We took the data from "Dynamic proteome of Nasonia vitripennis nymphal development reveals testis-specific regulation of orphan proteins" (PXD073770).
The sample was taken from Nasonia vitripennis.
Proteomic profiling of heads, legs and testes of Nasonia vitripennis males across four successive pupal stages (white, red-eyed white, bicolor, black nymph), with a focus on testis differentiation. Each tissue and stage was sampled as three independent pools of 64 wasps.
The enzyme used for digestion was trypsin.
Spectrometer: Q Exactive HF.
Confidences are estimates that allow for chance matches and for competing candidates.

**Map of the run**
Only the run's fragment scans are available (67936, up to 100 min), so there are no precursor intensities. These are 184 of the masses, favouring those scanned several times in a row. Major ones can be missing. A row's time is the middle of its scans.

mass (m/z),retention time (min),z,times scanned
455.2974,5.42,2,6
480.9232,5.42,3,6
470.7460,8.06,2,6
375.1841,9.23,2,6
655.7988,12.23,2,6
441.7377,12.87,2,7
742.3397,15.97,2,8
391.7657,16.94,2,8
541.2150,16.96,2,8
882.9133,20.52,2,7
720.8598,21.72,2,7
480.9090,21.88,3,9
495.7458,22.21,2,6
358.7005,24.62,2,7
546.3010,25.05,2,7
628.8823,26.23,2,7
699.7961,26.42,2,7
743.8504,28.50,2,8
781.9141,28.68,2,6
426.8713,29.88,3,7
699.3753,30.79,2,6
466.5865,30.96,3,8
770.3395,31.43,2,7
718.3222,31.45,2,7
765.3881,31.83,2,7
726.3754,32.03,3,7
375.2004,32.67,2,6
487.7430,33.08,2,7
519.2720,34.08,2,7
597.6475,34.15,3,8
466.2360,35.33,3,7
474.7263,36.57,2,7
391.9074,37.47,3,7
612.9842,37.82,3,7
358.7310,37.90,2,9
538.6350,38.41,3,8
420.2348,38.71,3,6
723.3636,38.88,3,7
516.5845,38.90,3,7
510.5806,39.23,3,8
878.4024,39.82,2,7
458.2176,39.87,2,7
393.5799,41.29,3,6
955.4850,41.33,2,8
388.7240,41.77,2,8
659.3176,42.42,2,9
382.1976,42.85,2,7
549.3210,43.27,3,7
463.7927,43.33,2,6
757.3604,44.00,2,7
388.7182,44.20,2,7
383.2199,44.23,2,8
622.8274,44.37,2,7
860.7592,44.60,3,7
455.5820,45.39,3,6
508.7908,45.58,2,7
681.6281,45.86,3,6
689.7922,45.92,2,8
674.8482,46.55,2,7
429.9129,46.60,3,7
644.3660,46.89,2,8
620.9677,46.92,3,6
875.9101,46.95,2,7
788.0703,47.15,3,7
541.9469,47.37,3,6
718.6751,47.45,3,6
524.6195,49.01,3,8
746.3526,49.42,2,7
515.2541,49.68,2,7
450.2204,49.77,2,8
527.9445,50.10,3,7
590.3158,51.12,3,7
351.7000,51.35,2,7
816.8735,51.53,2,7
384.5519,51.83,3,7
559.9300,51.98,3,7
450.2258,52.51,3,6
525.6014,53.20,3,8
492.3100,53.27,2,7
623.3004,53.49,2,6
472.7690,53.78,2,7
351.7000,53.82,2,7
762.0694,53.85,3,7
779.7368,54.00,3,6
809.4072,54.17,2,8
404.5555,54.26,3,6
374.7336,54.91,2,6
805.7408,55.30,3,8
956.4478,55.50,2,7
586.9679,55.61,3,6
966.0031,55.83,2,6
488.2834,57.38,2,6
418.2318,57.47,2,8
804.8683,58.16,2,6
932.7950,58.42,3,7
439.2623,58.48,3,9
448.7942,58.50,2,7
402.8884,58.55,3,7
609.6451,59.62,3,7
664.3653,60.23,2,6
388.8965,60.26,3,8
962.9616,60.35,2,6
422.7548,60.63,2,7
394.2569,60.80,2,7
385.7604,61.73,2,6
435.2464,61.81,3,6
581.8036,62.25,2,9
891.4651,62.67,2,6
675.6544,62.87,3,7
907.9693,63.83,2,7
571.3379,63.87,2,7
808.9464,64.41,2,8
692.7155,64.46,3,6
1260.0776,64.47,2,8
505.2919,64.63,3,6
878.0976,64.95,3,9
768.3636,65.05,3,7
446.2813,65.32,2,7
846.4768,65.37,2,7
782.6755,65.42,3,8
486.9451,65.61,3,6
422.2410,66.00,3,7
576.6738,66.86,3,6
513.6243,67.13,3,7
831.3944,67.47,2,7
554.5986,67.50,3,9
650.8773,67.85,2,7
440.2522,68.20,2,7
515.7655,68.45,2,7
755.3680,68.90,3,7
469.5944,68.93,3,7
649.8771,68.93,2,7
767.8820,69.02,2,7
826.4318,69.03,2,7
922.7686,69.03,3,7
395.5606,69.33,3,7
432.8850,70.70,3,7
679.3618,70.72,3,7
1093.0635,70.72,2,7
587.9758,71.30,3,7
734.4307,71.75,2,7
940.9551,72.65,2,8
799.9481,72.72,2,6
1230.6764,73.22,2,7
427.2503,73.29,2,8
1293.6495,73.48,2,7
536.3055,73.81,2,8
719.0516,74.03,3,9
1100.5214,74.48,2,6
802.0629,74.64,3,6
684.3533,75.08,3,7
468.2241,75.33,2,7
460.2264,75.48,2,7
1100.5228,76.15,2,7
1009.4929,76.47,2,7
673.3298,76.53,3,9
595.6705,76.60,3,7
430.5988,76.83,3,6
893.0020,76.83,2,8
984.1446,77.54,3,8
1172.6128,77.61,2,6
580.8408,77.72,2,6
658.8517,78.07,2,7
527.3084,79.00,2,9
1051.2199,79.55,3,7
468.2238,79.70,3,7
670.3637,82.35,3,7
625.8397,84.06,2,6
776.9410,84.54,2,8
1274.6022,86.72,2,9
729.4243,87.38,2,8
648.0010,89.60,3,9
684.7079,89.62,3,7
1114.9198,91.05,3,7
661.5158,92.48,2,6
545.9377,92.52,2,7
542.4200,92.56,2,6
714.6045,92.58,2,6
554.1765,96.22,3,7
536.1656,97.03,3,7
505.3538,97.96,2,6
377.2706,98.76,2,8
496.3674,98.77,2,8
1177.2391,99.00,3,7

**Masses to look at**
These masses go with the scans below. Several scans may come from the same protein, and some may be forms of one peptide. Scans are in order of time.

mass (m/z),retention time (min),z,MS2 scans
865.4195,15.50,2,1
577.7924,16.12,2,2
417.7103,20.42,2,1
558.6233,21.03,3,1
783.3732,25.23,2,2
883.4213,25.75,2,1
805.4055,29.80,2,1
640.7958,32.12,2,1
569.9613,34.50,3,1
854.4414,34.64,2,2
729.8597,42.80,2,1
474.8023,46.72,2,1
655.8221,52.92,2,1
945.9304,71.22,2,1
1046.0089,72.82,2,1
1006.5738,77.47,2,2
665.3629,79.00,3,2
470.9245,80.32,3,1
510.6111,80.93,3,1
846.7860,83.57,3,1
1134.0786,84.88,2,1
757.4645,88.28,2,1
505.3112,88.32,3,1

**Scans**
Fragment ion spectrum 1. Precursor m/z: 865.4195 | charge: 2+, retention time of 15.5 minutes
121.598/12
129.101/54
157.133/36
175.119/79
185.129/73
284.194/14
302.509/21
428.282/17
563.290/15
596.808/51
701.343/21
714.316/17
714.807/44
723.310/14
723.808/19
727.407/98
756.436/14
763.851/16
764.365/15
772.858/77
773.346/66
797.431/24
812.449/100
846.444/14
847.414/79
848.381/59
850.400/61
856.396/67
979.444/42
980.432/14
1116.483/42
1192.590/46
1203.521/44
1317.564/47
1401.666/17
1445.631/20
Identified fragments: a2 (157.13), y1 (175.12), b2 (185.13), b3 (284.19), y4 (563.29), y12-18^2+ (714.32), y12-17^2+ (714.81), y12^2+ (723.31), y12^2+ M+1 (723.81), y13-18^2+ (763.85), y13^2+ (772.86), y7 (850.40), prec-17^2+ (856.40), y8 (979.44), y9 (1116.48), y10 (1203.52), y11 (1317.56), y12 (1445.63)
What it could be:
* AIVQNSHESAEMKER via the M+1 peak | high, 98%

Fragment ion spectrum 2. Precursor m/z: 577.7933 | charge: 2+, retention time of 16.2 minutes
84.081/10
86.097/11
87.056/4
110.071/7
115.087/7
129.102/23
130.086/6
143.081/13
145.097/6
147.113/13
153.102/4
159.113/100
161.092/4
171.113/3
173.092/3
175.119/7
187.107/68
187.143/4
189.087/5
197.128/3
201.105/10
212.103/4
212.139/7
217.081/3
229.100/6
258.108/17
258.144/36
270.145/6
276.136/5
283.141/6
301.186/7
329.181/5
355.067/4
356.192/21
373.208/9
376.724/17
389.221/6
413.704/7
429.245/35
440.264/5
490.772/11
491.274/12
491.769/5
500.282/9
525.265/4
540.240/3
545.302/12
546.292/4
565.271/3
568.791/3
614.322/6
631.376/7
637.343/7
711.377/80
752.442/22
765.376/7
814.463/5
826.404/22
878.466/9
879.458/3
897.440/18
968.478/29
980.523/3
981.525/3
Identified fragments: Imm-K-17 (84.08), Imm-N (87.06), internal AA-28 (115.09), y1-18 (129.10), y1-17 (130.09), internal AA (143.08), y1 (147.11), a2 (159.11), internal VA (171.11), b2 (187.11), internal PN (212.10), internal AAD (258.11), b3 (258.14), internal PNA (283.14), a4 (301.19), b4 (329.18), y7^2+ (356.19), y8^2+ (413.70), y4 (429.25), y5 (500.28), internal PNAPNA (565.27), prec-18^2+ (568.79), y6 (614.32), y7 (711.38), y8 (826.40), y9 (897.44), y10 (968.48)
What it could be:
* SVAADPNAPNAK | high, 99%

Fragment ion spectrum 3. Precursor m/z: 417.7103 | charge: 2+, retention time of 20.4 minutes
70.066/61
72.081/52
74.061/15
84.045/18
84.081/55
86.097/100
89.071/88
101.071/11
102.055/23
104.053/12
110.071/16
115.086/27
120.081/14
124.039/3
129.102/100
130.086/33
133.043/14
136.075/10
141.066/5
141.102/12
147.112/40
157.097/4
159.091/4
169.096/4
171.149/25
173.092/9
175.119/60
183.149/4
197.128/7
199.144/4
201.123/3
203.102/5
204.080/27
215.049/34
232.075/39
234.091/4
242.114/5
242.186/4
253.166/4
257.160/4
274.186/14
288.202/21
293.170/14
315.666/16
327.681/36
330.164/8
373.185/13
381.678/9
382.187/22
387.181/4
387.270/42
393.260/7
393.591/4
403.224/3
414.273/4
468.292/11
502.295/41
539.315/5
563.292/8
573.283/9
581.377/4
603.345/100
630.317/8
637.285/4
Identified fragments: Imm-V (72.08), Imm-T (74.06), Imm-L/I (86.10), Imm-C(cam) (133.04), y1 (175.12), a2 (204.08), b2 (232.08), y2-17 (257.16), y2 (274.19), y5-18^2+ (293.17), internal TDI (330.16), y6-18^2+ (373.19), y6^2+ (382.19), y3 (387.27), y4 (502.30), y5 (603.35)
What it could be:
* AC[Carbamidomethyl]TDIVR | high, 99%

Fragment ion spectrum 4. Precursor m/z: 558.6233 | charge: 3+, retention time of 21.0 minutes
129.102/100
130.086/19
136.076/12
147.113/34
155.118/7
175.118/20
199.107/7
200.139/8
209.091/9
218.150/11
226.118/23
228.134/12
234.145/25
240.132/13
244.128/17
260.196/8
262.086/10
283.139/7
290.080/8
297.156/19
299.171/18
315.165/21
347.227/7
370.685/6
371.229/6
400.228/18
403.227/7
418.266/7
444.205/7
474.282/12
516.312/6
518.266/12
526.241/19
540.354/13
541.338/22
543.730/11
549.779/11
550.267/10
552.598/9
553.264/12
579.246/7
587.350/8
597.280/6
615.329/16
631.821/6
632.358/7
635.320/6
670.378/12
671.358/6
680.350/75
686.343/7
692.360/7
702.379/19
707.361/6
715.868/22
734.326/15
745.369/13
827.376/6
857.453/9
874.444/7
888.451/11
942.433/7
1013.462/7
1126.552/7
Identified fragments: y1-18 (129.10), y1-17 (130.09), y1 (147.11), b2-18 (226.12), y2 (234.15), b2 (244.13), internal PGQ (283.14), b3-18 (297.16), b3 (315.17), y3 (347.23), y4 (418.27), y11^2+ (631.82), y12^2+ (680.35), y13-17^2+ (707.36), y13^2+ (715.87)
What it could be:
* DKAPGQKEC[Carbamidomethyl]EIAISK | high, 99%

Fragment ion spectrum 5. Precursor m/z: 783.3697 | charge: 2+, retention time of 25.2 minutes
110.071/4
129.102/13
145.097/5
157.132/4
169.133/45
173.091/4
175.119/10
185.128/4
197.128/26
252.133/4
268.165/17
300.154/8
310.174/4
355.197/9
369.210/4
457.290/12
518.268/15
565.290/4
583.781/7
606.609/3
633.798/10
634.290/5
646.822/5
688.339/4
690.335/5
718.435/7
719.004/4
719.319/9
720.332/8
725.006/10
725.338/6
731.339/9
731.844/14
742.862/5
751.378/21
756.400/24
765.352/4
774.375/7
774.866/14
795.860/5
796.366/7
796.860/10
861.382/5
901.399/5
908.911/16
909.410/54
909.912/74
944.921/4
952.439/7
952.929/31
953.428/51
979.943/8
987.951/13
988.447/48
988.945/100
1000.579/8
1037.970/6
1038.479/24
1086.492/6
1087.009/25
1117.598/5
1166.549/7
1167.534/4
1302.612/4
Identified fragments: a2 (157.13), y1 (175.12), b2 (185.13), b3 (300.15), y10^2+ (633.80), y5 (688.34), prec-18^2+ (774.38), prec-17^2+ (774.87), y9 (1167.53)
What it could be:
* ALDVNYSDNNRER | very low, 25%

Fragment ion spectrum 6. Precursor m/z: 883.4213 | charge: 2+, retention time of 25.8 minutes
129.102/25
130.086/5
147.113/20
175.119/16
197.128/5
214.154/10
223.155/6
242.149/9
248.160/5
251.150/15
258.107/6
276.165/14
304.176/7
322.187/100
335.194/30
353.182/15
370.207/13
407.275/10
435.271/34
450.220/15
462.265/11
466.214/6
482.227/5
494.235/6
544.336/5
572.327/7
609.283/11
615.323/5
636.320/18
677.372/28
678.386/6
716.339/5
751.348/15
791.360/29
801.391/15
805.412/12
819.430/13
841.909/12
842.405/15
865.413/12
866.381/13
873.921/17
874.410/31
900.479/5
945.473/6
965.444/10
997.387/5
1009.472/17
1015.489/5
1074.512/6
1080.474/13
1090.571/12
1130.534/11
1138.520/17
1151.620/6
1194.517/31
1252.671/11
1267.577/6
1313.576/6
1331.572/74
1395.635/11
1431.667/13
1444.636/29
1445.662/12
Identified fragments: y1-18 (129.10), y1-17 (130.09), y1 (147.11), internal LH-28 (223.16), y2 (248.16), internal LH (251.15), b3-18 (304.18), b3 (322.19), y3 (335.19), a4 (407.28), b4 (435.27), y4 (450.22), a5 (544.34), b5 (572.33), b11^2+ (609.28), y6 (636.32), b13^2+ (716.34), y7 (751.35), y14^2+ (791.36), b7 (801.39), y8 (866.38), prec-18^2+ (874.41), b8 (900.48), y9 (965.44), b9 (1015.49), y10 (1080.47), b10 (1130.53), y11 (1194.52), y12-18 (1313.58), y12 (1331.57), b13 (1431.67), y13 (1444.64)
What it could be:
* ALHIHNDVDDSVDSTK | high, 99%

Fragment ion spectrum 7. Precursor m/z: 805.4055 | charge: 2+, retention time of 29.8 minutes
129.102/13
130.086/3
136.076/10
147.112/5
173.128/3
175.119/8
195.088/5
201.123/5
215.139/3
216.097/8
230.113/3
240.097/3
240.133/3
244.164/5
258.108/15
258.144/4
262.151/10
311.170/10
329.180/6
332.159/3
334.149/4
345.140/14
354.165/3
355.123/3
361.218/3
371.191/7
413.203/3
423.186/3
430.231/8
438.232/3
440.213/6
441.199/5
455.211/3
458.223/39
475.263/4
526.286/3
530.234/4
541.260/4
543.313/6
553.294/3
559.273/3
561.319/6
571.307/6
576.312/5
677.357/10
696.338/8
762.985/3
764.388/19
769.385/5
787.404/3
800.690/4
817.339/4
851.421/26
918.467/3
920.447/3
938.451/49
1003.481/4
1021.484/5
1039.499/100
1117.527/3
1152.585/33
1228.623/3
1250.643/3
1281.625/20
Identified fragments: a2 (173.13), y1 (175.12), b2 (201.12), internal IT (215.14), internal SQ (216.10), internal QE-28 (230.11), internal QE-18 (240.10), internal QE (258.11), y2 (262.15), b3-18 (311.17), b3 (329.18), internal SQE (345.14), y3 (361.22), internal QEI (371.19), a4 (430.23), b4-18 (440.21), b4-17 (441.20), b4 (458.22), y4 (475.26), a5 (543.31), b5-18 (553.29), b5 (571.31), y5 (576.31), y6 (677.36), y13-18^2+ (696.34), y7 (764.39), y8 (851.42), y9-18 (920.45), y9 (938.45), y10-18 (1021.48), y10 (1039.50), b11-18 (1117.53), y11 (1152.59), y12 (1281.63)
What it could be:
* LSQEITSSSTTNVSR | high, 99%

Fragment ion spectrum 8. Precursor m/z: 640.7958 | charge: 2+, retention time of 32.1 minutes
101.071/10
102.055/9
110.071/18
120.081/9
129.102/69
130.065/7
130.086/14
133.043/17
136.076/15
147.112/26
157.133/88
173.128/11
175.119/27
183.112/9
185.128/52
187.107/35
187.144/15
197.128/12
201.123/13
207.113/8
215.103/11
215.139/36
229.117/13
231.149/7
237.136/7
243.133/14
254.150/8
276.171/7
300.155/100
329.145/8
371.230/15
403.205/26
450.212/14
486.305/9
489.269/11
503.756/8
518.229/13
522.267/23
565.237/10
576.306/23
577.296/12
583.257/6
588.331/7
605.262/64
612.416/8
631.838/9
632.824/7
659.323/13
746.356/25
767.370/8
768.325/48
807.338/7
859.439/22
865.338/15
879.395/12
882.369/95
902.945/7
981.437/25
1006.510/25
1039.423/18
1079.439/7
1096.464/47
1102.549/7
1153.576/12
Identified fragments: Imm-Y (136.08), a2 (157.13), y1 (175.12), b2 (185.13), internal DV-28 (187.11), internal LD-28 (201.12), internal DV (215.10), internal LD (229.12), b3 (300.16), internal DVN (329.15), y3 (403.21), y4 (518.23), y5 (605.26), y6 (768.33), y7-17 (865.34), y7 (882.37), y8 (981.44), y9-17 (1079.44), y9 (1096.46)
What it could be:
* ALDVNYSDNNR | high, 99%

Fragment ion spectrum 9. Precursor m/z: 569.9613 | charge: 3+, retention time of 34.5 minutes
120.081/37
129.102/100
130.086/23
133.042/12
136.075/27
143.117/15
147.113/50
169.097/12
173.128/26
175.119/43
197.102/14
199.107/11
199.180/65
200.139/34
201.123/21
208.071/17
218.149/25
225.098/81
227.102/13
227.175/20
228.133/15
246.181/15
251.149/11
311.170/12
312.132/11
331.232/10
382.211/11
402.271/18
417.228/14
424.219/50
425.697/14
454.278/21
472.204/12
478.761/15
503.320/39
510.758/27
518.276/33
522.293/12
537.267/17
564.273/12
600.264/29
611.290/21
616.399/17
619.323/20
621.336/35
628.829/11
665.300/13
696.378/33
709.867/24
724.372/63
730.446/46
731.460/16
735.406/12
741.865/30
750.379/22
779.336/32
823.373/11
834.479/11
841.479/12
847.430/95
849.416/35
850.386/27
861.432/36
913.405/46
Identified fragments: y1-18 (129.10), y1-17 (130.09), y1 (147.11), a2 (200.14), y2-17 (201.12), y2 (218.15), b2 (228.13), y3 (331.23), y4 (402.27), b8^2+ (425.70), y5 (503.32), y10^2+ (522.29), y6 (616.40), b6 (665.30), y7 (730.45), b7 (779.34), y8-17 (841.48), b8 (850.39)
What it could be:
* NLNHADNAQNLTAIAK | high, 99%

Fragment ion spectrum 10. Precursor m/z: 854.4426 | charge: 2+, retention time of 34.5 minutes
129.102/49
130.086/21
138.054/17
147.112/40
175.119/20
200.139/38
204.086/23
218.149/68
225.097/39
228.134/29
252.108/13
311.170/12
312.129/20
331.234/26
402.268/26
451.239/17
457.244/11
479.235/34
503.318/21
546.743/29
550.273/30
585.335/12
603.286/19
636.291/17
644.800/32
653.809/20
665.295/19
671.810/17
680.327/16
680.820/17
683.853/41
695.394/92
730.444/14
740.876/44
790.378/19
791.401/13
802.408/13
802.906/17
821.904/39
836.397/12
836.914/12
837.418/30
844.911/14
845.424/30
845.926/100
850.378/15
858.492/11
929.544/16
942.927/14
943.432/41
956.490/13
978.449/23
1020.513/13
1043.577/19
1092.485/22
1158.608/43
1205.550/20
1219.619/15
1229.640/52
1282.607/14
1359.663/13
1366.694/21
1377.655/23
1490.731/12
The same neutral mass as scan 9, in a different charge state and at about the same time. The peaks in common include scan 9's b6, b8, y1, y2, y3, y4, y5 and y7.
Identified fragments: y1-18 (129.10), y1-17 (130.09), y1 (147.11), a2 (200.14), y2 (218.15), b2 (228.13), internal NH (252.11), y3 (331.23), y4 (402.27), a4 (451.24), b4 (479.24), y5 (503.32), b10^2+ (546.74), b5 (550.27), b11^2+ (603.29), b12-18^2+ (644.80), b12^2+ (653.81), b6 (665.30), b13-18^2+ (680.33), b13-17^2+ (680.82), y13^2+ (683.85), y7 (730.44), y14^2+ (740.88), prec-17^2+ (845.93), b8 (850.38), y9 (929.54), y10 (1043.58), b10 (1092.49), y11 (1158.61), b11 (1205.55), y12 (1229.64), y13 (1366.69), b13 (1377.66), b14 (1490.73)
What it could be:
* NLNHADNAQNLTAIAK | high, 99%

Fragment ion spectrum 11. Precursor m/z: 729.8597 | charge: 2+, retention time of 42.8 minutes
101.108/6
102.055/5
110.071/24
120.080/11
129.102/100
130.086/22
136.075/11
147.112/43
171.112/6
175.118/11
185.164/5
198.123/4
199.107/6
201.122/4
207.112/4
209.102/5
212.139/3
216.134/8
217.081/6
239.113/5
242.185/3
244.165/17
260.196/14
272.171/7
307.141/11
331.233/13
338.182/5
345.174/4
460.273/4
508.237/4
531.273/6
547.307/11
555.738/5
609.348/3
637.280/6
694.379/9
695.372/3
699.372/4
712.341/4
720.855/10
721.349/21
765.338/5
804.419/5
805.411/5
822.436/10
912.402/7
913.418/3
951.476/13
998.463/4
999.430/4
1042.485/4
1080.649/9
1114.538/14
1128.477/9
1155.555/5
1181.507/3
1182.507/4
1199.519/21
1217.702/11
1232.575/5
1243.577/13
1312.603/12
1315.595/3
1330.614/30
Identified fragments: a1 (101.11), Imm-E (102.06), Imm-F (120.08), y1-18 (129.10), y1-17 (130.09), Imm-Y (136.08), y1 (147.11), b2-18 (198.12), b2-17 (199.11), b2 (216.13), internal SE (217.08), y2-18 (242.19), y2 (260.20), y3 (331.23), b3 (345.17), y4 (460.27), b4 (508.24), y5 (547.31), b9-18^2+ (555.74), b5 (637.28), y6 (694.38), prec-18^2+ (720.86), prec-17^2+ (721.35), b6 (765.34), y7-18 (804.42), y7-17 (805.41), y7 (822.44), b7 (912.40), y8 (951.48), b8 (999.43), y9 (1114.54), b9 (1128.48), b10-18 (1181.51), b10-18 M+1 (1182.51), b10 (1199.52), y10 (1243.58), b11 (1312.60), y11 (1330.61)
What it could be:
* KSEYEQFSEAIK | high, 99%

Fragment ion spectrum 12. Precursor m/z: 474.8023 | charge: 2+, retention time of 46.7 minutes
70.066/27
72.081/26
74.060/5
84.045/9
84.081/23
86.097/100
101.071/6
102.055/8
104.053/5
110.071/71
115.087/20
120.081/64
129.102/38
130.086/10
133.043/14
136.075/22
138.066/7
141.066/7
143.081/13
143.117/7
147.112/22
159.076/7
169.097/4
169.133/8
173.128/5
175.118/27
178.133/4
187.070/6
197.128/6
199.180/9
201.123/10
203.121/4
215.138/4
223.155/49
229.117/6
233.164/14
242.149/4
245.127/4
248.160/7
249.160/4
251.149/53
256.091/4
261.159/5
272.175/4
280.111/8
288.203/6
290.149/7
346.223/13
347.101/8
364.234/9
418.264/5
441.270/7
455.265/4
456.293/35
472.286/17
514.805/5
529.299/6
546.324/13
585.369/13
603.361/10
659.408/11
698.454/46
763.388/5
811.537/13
Identified fragments: Imm-P (70.07), Imm-L/I (86.10), Imm-H (110.07), internal IS-28 (173.13), y1 (175.12), internal IS (201.12), a2 (223.16), b2 (251.15), b3-18 (346.22), b3 (364.23), y4-17 (455.27), y4 (472.29), y5 (585.37), y6 (698.45), y7 (811.54)
What it could be:
* HLLLPISR | high, 99%
Probably co-isolated: ADC[Carbamidomethyl]FPALR [z=2] - b2 (187.07), y2 (288.20), b3 (347.10), y4 (456.29), y5 (603.36), y6 (763.39)

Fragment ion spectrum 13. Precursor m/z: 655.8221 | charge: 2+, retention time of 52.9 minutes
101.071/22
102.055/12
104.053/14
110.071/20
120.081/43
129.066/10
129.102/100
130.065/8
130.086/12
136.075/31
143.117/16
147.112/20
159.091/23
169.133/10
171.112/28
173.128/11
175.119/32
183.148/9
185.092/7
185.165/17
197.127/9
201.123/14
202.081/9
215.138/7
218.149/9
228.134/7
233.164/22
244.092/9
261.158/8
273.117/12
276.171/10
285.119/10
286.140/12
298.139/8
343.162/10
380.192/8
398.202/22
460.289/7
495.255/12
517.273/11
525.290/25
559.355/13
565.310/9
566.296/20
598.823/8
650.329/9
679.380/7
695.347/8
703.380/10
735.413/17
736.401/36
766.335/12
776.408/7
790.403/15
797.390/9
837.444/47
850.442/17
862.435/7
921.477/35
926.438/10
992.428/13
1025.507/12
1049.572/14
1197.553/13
Identified fragments: Imm-M (104.05), y1-18 (129.10), y1-17 (130.09), Imm-Y (136.08), a2 (143.12), y1 (147.11), b2 (171.11), y2-17 (201.12), y2 (218.15), b3 (286.14), b4 (343.16), y4 (495.26), y5 (566.30), y6 (679.38), y7 (736.40), y8 (837.44), y10 (1025.51), y12 (1197.55)
What it could be:
* LGDGMTGIANYAK | high, 99%
Probably co-isolated: IFKADGLGGLYR [z=2] - y1 (175.12), b2 (261.16), b4 (460.29), y5 (565.31), y7 (735.41), y8 (850.44), y9 (921.48), y10 (1049.57)

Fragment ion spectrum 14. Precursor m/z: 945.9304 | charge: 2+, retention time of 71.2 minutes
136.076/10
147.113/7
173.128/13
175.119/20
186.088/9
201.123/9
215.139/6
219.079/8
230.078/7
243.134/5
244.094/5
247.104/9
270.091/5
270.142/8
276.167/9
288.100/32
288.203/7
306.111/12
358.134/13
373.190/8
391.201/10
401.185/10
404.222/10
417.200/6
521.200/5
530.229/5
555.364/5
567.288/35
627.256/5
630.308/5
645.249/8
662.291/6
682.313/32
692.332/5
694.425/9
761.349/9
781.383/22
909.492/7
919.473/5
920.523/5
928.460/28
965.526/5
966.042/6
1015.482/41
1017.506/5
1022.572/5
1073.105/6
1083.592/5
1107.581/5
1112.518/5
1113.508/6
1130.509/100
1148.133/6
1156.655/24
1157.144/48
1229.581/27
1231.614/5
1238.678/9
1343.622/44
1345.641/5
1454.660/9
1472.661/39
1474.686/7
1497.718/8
Identified fragments: Imm-Y (136.08), internal SI-28 (173.13), y1 (175.12), internal SI (201.12), internal IE-28 (215.14), b2 (219.08), internal IE (243.13), internal EN (244.09), y2 (276.17), b3-18 (288.10), b3 (306.11), b4-18 (401.19), y3 (404.22), internal SSIE (417.20), b5-18 (530.23), y4 (567.29), b6-17 (645.25), y5 (682.31), b7 (761.35), y6 (781.38), y7 (928.46), y8 (1015.48), y9 (1130.51), y10 (1229.58), y11 (1343.62), y12-18 (1454.66), y12 (1472.66)
What it could be:
* MSSIENVDSFVDYQTR | high, 99%
Probably co-isolated: DGGQYPATLLLTADHDDRVVPLHSLK [z=3] - y1 (147.11), b3 (230.08), b4 (358.13), b5 (521.20), y6 (694.43)

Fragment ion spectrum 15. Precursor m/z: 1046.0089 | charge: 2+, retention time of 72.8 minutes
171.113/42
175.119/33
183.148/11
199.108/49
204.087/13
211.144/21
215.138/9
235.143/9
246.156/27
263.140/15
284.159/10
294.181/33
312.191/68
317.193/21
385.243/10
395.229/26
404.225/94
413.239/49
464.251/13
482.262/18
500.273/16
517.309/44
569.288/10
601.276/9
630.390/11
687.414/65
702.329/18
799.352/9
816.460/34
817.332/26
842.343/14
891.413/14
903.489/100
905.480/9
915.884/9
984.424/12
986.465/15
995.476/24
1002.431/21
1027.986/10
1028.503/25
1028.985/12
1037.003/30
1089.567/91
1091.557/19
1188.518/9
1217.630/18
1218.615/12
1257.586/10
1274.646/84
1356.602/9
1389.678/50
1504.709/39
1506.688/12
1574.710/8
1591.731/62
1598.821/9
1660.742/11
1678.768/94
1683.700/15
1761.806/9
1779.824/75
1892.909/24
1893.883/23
Identified fragments: a2 (171.11), y1 (175.12), internal PL-28 (183.15), b2 (199.11), internal PL (211.14), internal LT (215.14), y2 (246.16), b3-18 (294.18), b3 (312.19), y3 (317.19), a4 (385.24), b4-18 (395.23), y4 (404.23), b4 (413.24), b5-18 (482.26), b5 (500.27), y5 (517.31), b6-18 (569.29), y6 (630.39), y7 (687.41), b7 (702.33), b8-18 (799.35), y8 (816.46), y9 (903.49), b10-18 (984.42), y19-18^2+ (986.47), y19^2+ (995.48), b10 (1002.43), prec-18^2+ (1037.00), y10 (1089.57), b11 (1188.52), y11 (1217.63), y12 (1274.65), y13 (1389.68), y14 (1504.71), b15 (1574.71), y15 (1591.73), y16-18 (1660.74), y16 (1678.77), y17-18 (1761.81), y17 (1779.82), y18 (1892.91)
What it could be:
* TPLTSSDDGQWSEGLISAAR | fairly high, 90%

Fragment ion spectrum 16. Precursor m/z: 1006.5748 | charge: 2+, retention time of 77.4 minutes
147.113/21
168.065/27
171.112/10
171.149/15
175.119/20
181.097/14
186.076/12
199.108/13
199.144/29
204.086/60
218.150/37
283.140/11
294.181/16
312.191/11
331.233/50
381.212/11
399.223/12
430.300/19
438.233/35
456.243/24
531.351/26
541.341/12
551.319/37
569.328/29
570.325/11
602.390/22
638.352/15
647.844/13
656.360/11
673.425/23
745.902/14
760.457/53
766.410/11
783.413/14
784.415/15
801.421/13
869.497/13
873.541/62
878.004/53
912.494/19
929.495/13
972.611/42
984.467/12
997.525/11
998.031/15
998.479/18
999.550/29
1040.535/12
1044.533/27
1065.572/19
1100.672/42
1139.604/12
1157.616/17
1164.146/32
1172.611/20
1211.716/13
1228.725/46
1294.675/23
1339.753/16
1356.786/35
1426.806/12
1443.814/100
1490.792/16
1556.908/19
Identified fragments: y1 (147.11), b2 (171.11), internal PT-18 (181.10), internal PT (199.11), y2 (218.15), internal PTL-18 (294.18), internal PTL (312.19), y3 (331.23), internal SPTL (399.22), y4 (430.30), b5-18 (438.23), b5 (456.24), y5 (531.35), b6-18 (551.32), b6 (569.33), y6 (602.39), b7-18 (638.35), b7 (656.36), y7 (673.43), y8 (760.46), b8-18 (766.41), b8 (784.42), y17-17^2+ (869.50), y9 (873.54), y17^2+ (878.00), y10 (972.61), b10 (1040.54), y11 (1100.67), b11 (1139.60), y12 (1228.73), y13-17 (1339.75), y13 (1356.79), y14 (1443.81), y15 (1556.91)
What it could be:
* LGSPTLSQQQVLSAATVIAK | high, 99%

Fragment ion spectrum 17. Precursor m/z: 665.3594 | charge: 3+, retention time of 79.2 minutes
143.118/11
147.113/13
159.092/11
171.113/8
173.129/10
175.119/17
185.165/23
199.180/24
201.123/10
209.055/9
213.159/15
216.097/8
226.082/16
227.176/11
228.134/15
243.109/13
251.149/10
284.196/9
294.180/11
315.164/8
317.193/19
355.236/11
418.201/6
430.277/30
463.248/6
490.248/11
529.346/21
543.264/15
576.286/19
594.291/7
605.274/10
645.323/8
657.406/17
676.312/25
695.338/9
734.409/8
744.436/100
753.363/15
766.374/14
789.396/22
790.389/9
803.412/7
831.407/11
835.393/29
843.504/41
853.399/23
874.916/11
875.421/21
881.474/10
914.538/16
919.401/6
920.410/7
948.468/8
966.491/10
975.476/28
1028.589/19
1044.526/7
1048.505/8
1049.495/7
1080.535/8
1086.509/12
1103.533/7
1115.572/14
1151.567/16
Identified fragments: internal AV-28 (143.12), internal AV (171.11), internal SL-28 (173.13), y1 (175.12), internal VL-28 (185.17), internal SL (201.12), internal VL (213.16), internal SQ (216.10), internal LN (228.13), b2 (251.15), internal VLA (284.20), internal SLN (315.16), y3 (317.19), internal VLAA (355.24), b8-18^2+ (418.20), y4 (430.28), y5 (529.35), b11^2+ (576.29), b5 (594.29), y6 (657.41), b6 (695.34), y7 (744.44), b7 (766.37), b8-18 (835.39), y8 (843.50), b8 (853.40), y9 (914.54), b9-18 (948.47), b9 (966.49), y10 (1028.59), b10 (1080.54), b11 (1151.57)
What it could be:
* IHDLDTASLNAVSQVLAAR | high, 99%

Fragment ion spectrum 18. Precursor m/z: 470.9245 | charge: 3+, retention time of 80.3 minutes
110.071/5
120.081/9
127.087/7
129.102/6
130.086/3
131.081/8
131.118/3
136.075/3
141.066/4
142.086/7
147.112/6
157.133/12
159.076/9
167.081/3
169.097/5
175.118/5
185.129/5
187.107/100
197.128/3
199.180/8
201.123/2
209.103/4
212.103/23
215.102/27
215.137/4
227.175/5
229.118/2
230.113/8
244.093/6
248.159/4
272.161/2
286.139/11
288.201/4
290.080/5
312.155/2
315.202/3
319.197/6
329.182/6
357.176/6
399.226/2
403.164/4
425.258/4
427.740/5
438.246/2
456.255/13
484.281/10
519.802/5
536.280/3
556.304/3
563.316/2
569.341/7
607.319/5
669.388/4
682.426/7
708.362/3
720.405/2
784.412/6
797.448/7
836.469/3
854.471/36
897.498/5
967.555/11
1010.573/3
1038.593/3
Identified fragments: Imm-H (110.07), y1-18 (129.10), y1-17 (130.09), internal AS-28 (131.08), internal AS-18 (141.07), y1 (147.11), internal AL-28 (157.13), internal AS (159.08), internal AL (185.13), a2 (187.11), internal LI-28 (199.18), internal DL-28 (201.12), internal HA (209.10), internal ASA-18 (212.10), b2 (215.10), internal LI (227.18), internal DL (229.12), internal ASA (230.11), y2 (248.16), internal SAL (272.16), b3 (286.14), y3 (319.20), internal VASA (329.18), internal ALGD (357.18), y7^2+ (399.23), y8^2+ (427.74), y4-18 (438.25), y4 (456.26), y9^2+ (484.28), y10^2+ (519.80), y11^2+ (563.32), y5 (569.34), y6 (682.43), y7 (797.45), y8 (854.47), y9 (967.56), y10 (1038.59)
What it could be:
* DVASALGDLIHATK | high, 99%
Probably co-isolated: IC[Carbamidomethyl]ELLDLMHIR [z=3] - y1 (175.12), y2 (288.20), b3 (403.16), y3 (425.26), y4 (556.30), y5 (669.39), y6 (784.41), y7 (897.50), y8 (1010.57)

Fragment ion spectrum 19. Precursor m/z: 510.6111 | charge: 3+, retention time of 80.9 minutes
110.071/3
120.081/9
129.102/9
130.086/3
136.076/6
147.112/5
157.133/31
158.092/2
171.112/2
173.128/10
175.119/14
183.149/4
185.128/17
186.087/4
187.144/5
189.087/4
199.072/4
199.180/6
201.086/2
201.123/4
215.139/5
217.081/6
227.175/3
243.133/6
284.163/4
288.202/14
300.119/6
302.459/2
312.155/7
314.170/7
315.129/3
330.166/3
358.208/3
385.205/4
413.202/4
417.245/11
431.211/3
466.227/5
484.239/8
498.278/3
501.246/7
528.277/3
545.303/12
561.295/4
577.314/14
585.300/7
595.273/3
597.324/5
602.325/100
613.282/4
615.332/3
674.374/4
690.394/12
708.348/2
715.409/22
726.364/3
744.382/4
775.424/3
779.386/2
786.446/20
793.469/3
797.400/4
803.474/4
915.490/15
Identified fragments: a2 (157.13), y1-17 (158.09), internal IG (171.11), y1 (175.12), b2 (185.13), internal GQ (186.09), internal TI-28 (187.14), internal ST (189.09), internal ES-18 (199.07), internal EA (201.09), internal TI (215.14), internal ES (217.08), internal LE (243.13), y2 (288.20), internal LES-18 (312.16), b3 (314.17), internal GQE (315.13), internal LES (330.17), y6^2+ (358.21), y3 (417.25), internal LEST (431.21), b5-18 (484.24), y4-17 (528.28), y4 (545.30), y5-17 (585.30), b6-18 (597.32), y5 (602.33), b6 (615.33), y6 (715.41), b7-18 (726.36), b7 (744.38), y7 (786.45), b8-18 (797.40), y8 (915.49)
What it could be:
* ALESTIEAIGQELR | high, 99%

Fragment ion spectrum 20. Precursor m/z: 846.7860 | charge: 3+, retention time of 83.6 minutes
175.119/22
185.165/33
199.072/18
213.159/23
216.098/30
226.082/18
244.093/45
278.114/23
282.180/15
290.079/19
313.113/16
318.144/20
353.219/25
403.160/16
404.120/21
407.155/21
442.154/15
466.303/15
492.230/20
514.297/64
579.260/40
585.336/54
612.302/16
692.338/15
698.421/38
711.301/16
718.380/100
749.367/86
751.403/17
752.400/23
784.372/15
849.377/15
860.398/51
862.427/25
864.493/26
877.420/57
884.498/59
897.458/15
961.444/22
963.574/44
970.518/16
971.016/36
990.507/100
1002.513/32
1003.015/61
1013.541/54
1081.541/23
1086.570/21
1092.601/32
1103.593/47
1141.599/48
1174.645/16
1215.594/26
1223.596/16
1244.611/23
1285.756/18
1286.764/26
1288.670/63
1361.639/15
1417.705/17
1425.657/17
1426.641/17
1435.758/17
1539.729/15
Identified fragments: a2 (185.17), b2 (213.16), y4 (492.23), y5 (579.26), y6 (692.34), b15^2+ (718.38), y7 (749.37), b8 (751.40), y8-17 (860.40), b9 (864.49), y8 (877.42), y9 (990.51), y10-17 (1086.57), b11 (1092.60), y10 (1103.59), y12 (1288.67), b15 (1435.76)
What it could be:
* LVAAATHSLVESANALIQGLSSEEK | high, 99%

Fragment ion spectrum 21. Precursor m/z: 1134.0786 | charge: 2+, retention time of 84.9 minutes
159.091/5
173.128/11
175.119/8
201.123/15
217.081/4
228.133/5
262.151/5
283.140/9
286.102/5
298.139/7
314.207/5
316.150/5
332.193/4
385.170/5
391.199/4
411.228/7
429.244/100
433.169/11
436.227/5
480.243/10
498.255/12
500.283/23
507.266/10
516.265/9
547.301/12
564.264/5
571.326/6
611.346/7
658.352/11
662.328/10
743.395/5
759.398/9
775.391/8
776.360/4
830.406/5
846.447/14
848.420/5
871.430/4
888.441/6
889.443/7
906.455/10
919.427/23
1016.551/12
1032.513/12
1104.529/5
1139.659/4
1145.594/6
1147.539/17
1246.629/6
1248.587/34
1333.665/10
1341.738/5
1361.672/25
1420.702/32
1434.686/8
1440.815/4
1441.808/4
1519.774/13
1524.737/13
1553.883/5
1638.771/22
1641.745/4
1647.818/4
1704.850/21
Identified fragments: a2 (173.13), b2 (201.12), internal TD (217.08), internal IN (228.13), internal PGQ (283.14), internal IDS-18 (298.14), b3 (314.21), internal IDS (316.15), y3 (332.19), internal INY (391.20), b4-18 (411.23), y4 (429.24), b5-18 (498.26), y5 (500.28), b5 (516.27), y7 (658.35), b7 (743.40), y8 (759.40), b8-18 (888.44), b8-18 M+1 (889.44), b8 (906.46), y9 (919.43), y10 (1032.51), y11 (1147.54), y12 (1248.59), y13 (1361.67), y14 (1524.74), y15 (1638.77)
What it could be:
* SLIDSINYLTDIC[Carbamidomethyl]TSAAPGQK | fairly high, 90%

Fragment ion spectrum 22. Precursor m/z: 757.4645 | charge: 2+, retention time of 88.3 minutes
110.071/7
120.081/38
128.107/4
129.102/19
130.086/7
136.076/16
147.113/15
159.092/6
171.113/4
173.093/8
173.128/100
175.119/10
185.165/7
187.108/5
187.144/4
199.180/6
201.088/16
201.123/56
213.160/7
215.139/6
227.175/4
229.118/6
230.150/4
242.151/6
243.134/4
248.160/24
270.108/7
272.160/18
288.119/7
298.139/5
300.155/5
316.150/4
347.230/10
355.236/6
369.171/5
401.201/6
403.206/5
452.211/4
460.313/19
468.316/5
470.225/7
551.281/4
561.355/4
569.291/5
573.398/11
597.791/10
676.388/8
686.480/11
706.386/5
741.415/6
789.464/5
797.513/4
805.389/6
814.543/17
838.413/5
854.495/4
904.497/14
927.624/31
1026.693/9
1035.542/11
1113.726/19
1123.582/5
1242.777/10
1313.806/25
Identified fragments: y1-18 (129.10), y1-17 (130.09), y1 (147.11), internal VA (171.11), internal AE-28 (173.09), a2 (173.13), internal VL-28 (185.17), internal SV (187.11), internal LI-28 (199.18), internal AE (201.09), b2 (201.12), internal VL (213.16), internal LI (227.18), y2-18 (230.15), internal LQ (242.15), y2 (248.16), internal AES-18 (270.11), b3 (272.16), internal AES (288.12), internal ESV-18 (298.14), internal VAE (300.16), internal ESV (316.15), y3 (347.23), internal LQL (355.24), b4 (401.20), y4 (460.31), internal LQLI (468.32), b5-18 (470.23), b6-18 (569.29), y5 (573.40), y6 (686.48), y7-17 (797.51), y7 (814.54), y8 (927.62), y9 (1026.69), y10 (1113.73), y11 (1242.78), y12 (1313.81)
What it could be:
* TVAESVLQLILVTK | high, 99%

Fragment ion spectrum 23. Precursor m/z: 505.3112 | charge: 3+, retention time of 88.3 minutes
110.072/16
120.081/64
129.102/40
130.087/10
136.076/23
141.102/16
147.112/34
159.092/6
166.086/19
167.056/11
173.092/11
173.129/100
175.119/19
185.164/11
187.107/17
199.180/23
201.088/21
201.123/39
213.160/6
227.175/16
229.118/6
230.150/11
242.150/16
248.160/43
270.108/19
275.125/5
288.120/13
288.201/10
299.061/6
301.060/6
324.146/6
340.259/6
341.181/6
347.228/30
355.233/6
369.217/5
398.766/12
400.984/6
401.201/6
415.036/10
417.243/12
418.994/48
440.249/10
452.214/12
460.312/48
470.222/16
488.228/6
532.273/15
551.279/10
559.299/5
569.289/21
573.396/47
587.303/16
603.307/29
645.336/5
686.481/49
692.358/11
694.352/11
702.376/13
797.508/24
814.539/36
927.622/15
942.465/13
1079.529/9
Same neutral mass as scan 22, at another charge and at about the same time. The peaks in common include scan 22's y1, y2, y3, y4, y5, y6, y7 and y8.
Identified fragments: y1-18 (129.10), y1-17 (130.09), y1 (147.11), internal AE-28 (173.09), a2 (173.13), internal VL-28 (185.16), internal SV (187.11), internal LI-28 (199.18), internal AE (201.09), b2 (201.12), internal VL (213.16), internal LI (227.18), y2-18 (230.15), internal LQ (242.15), y2 (248.16), internal AES-18 (270.11), internal AES (288.12), internal LIL (340.26), y3 (347.23), internal LQL (355.23), y7-18^2+ (398.77), b4 (401.20), y4 (460.31), b5-18 (470.22), b6-18 (569.29), y5 (573.40), b6 (587.30), y6 (686.48), y7-17 (797.51), y7 (814.54), y8 (927.62)
What it could be:
* TVAESVLQLILVTK | high, 99%

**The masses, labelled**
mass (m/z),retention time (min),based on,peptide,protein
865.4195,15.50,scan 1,AIVQNSHESAEMKER via the M+1 peak,Talin-1 (A0A7M7H5R8)
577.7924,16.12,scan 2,SVAADPNAPNAK,Talin-1 (A0A7M7H5R8)
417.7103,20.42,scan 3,AC[Carbamidomethyl]TDIVR,Talin-1 (A0A7M7H5R8)
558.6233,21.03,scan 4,DKAPGQKEC[Carbamidomethyl]EIAISK,Talin-1 (A0A7M7H5R8)
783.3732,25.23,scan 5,ALDVNYSDNNRER (only a guess),"Talin-1 (A0A7M7H5R8), if the peptide is right"
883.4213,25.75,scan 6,ALHIHNDVDDSVDSTK,Talin-1 (A0A7M7H5R8)
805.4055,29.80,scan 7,LSQEITSSSTTNVSR,Talin-1 (A0A7M7H5R8)
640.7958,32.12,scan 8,ALDVNYSDNNR,Talin-1 (A0A7M7H5R8)
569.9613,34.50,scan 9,NLNHADNAQNLTAIAK,Talin-1 (A0A7M7H5R8)
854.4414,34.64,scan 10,NLNHADNAQNLTAIAK,Talin-1 (A0A7M7H5R8)
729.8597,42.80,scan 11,KSEYEQFSEAIK,Talin-1 (A0A7M7H5R8)
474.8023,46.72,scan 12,HLLLPISR,Talin-1 (A0A7M7H5R8)
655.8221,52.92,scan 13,LGDGMTGIANYAK,Talin-1 (A0A7M7H5R8)
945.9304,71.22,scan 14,MSSIENVDSFVDYQTR,Talin-1 (A0A7M7H5R8)
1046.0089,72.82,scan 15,TPLTSSDDGQWSEGLISAAR,Talin-1 (A0A7M7H5R8)
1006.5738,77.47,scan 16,LGSPTLSQQQVLSAATVIAK,Talin-1 (A0A7M7H5R8)
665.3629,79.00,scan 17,IHDLDTASLNAVSQVLAAR,Talin-1 (A0A7M7H5R8)
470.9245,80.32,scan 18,DVASALGDLIHATK,Talin-1 (A0A7M7H5R8)
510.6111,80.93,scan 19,ALESTIEAIGQELR,Talin-1 (A0A7M7H5R8)
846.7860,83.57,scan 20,LVAAATHSLVESANALIQGLSSEEK,Talin-1 (A0A7M7H5R8)
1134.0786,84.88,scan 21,SLIDSINYLTDIC[Carbamidomethyl]TSAAPGQK,Talin-1 (A0A7M7H5R8)
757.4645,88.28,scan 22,TVAESVLQLILVTK,Talin-1 (A0A7M7H5R8)
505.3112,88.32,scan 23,TVAESVLQLILVTK,Talin-1 (A0A7M7H5R8)

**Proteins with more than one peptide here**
- Scans 1, 2, 3, 4, 6, 7, 8, 9, 10, 11, 12, 13, 14, 15, 16, 17, 18, 19, 20, 21, 22 and 23: 20 peptides of Talin-1 (A0A7M7H5R8). These scans cover residues 1198-1213, 1342-1353, 1362-1382, 1424-1448, 1502-1521, 1566-1576, 1674-1688, 1693-1711, 1788-1801, 1809-1824, 1863-1878, 1889-1903, 1948-1954, 2109-2122, 2168-2181, 2244-2258, 2289-2296 and 2401-2445 of its 2825 residues. Scan 5 may belong here too.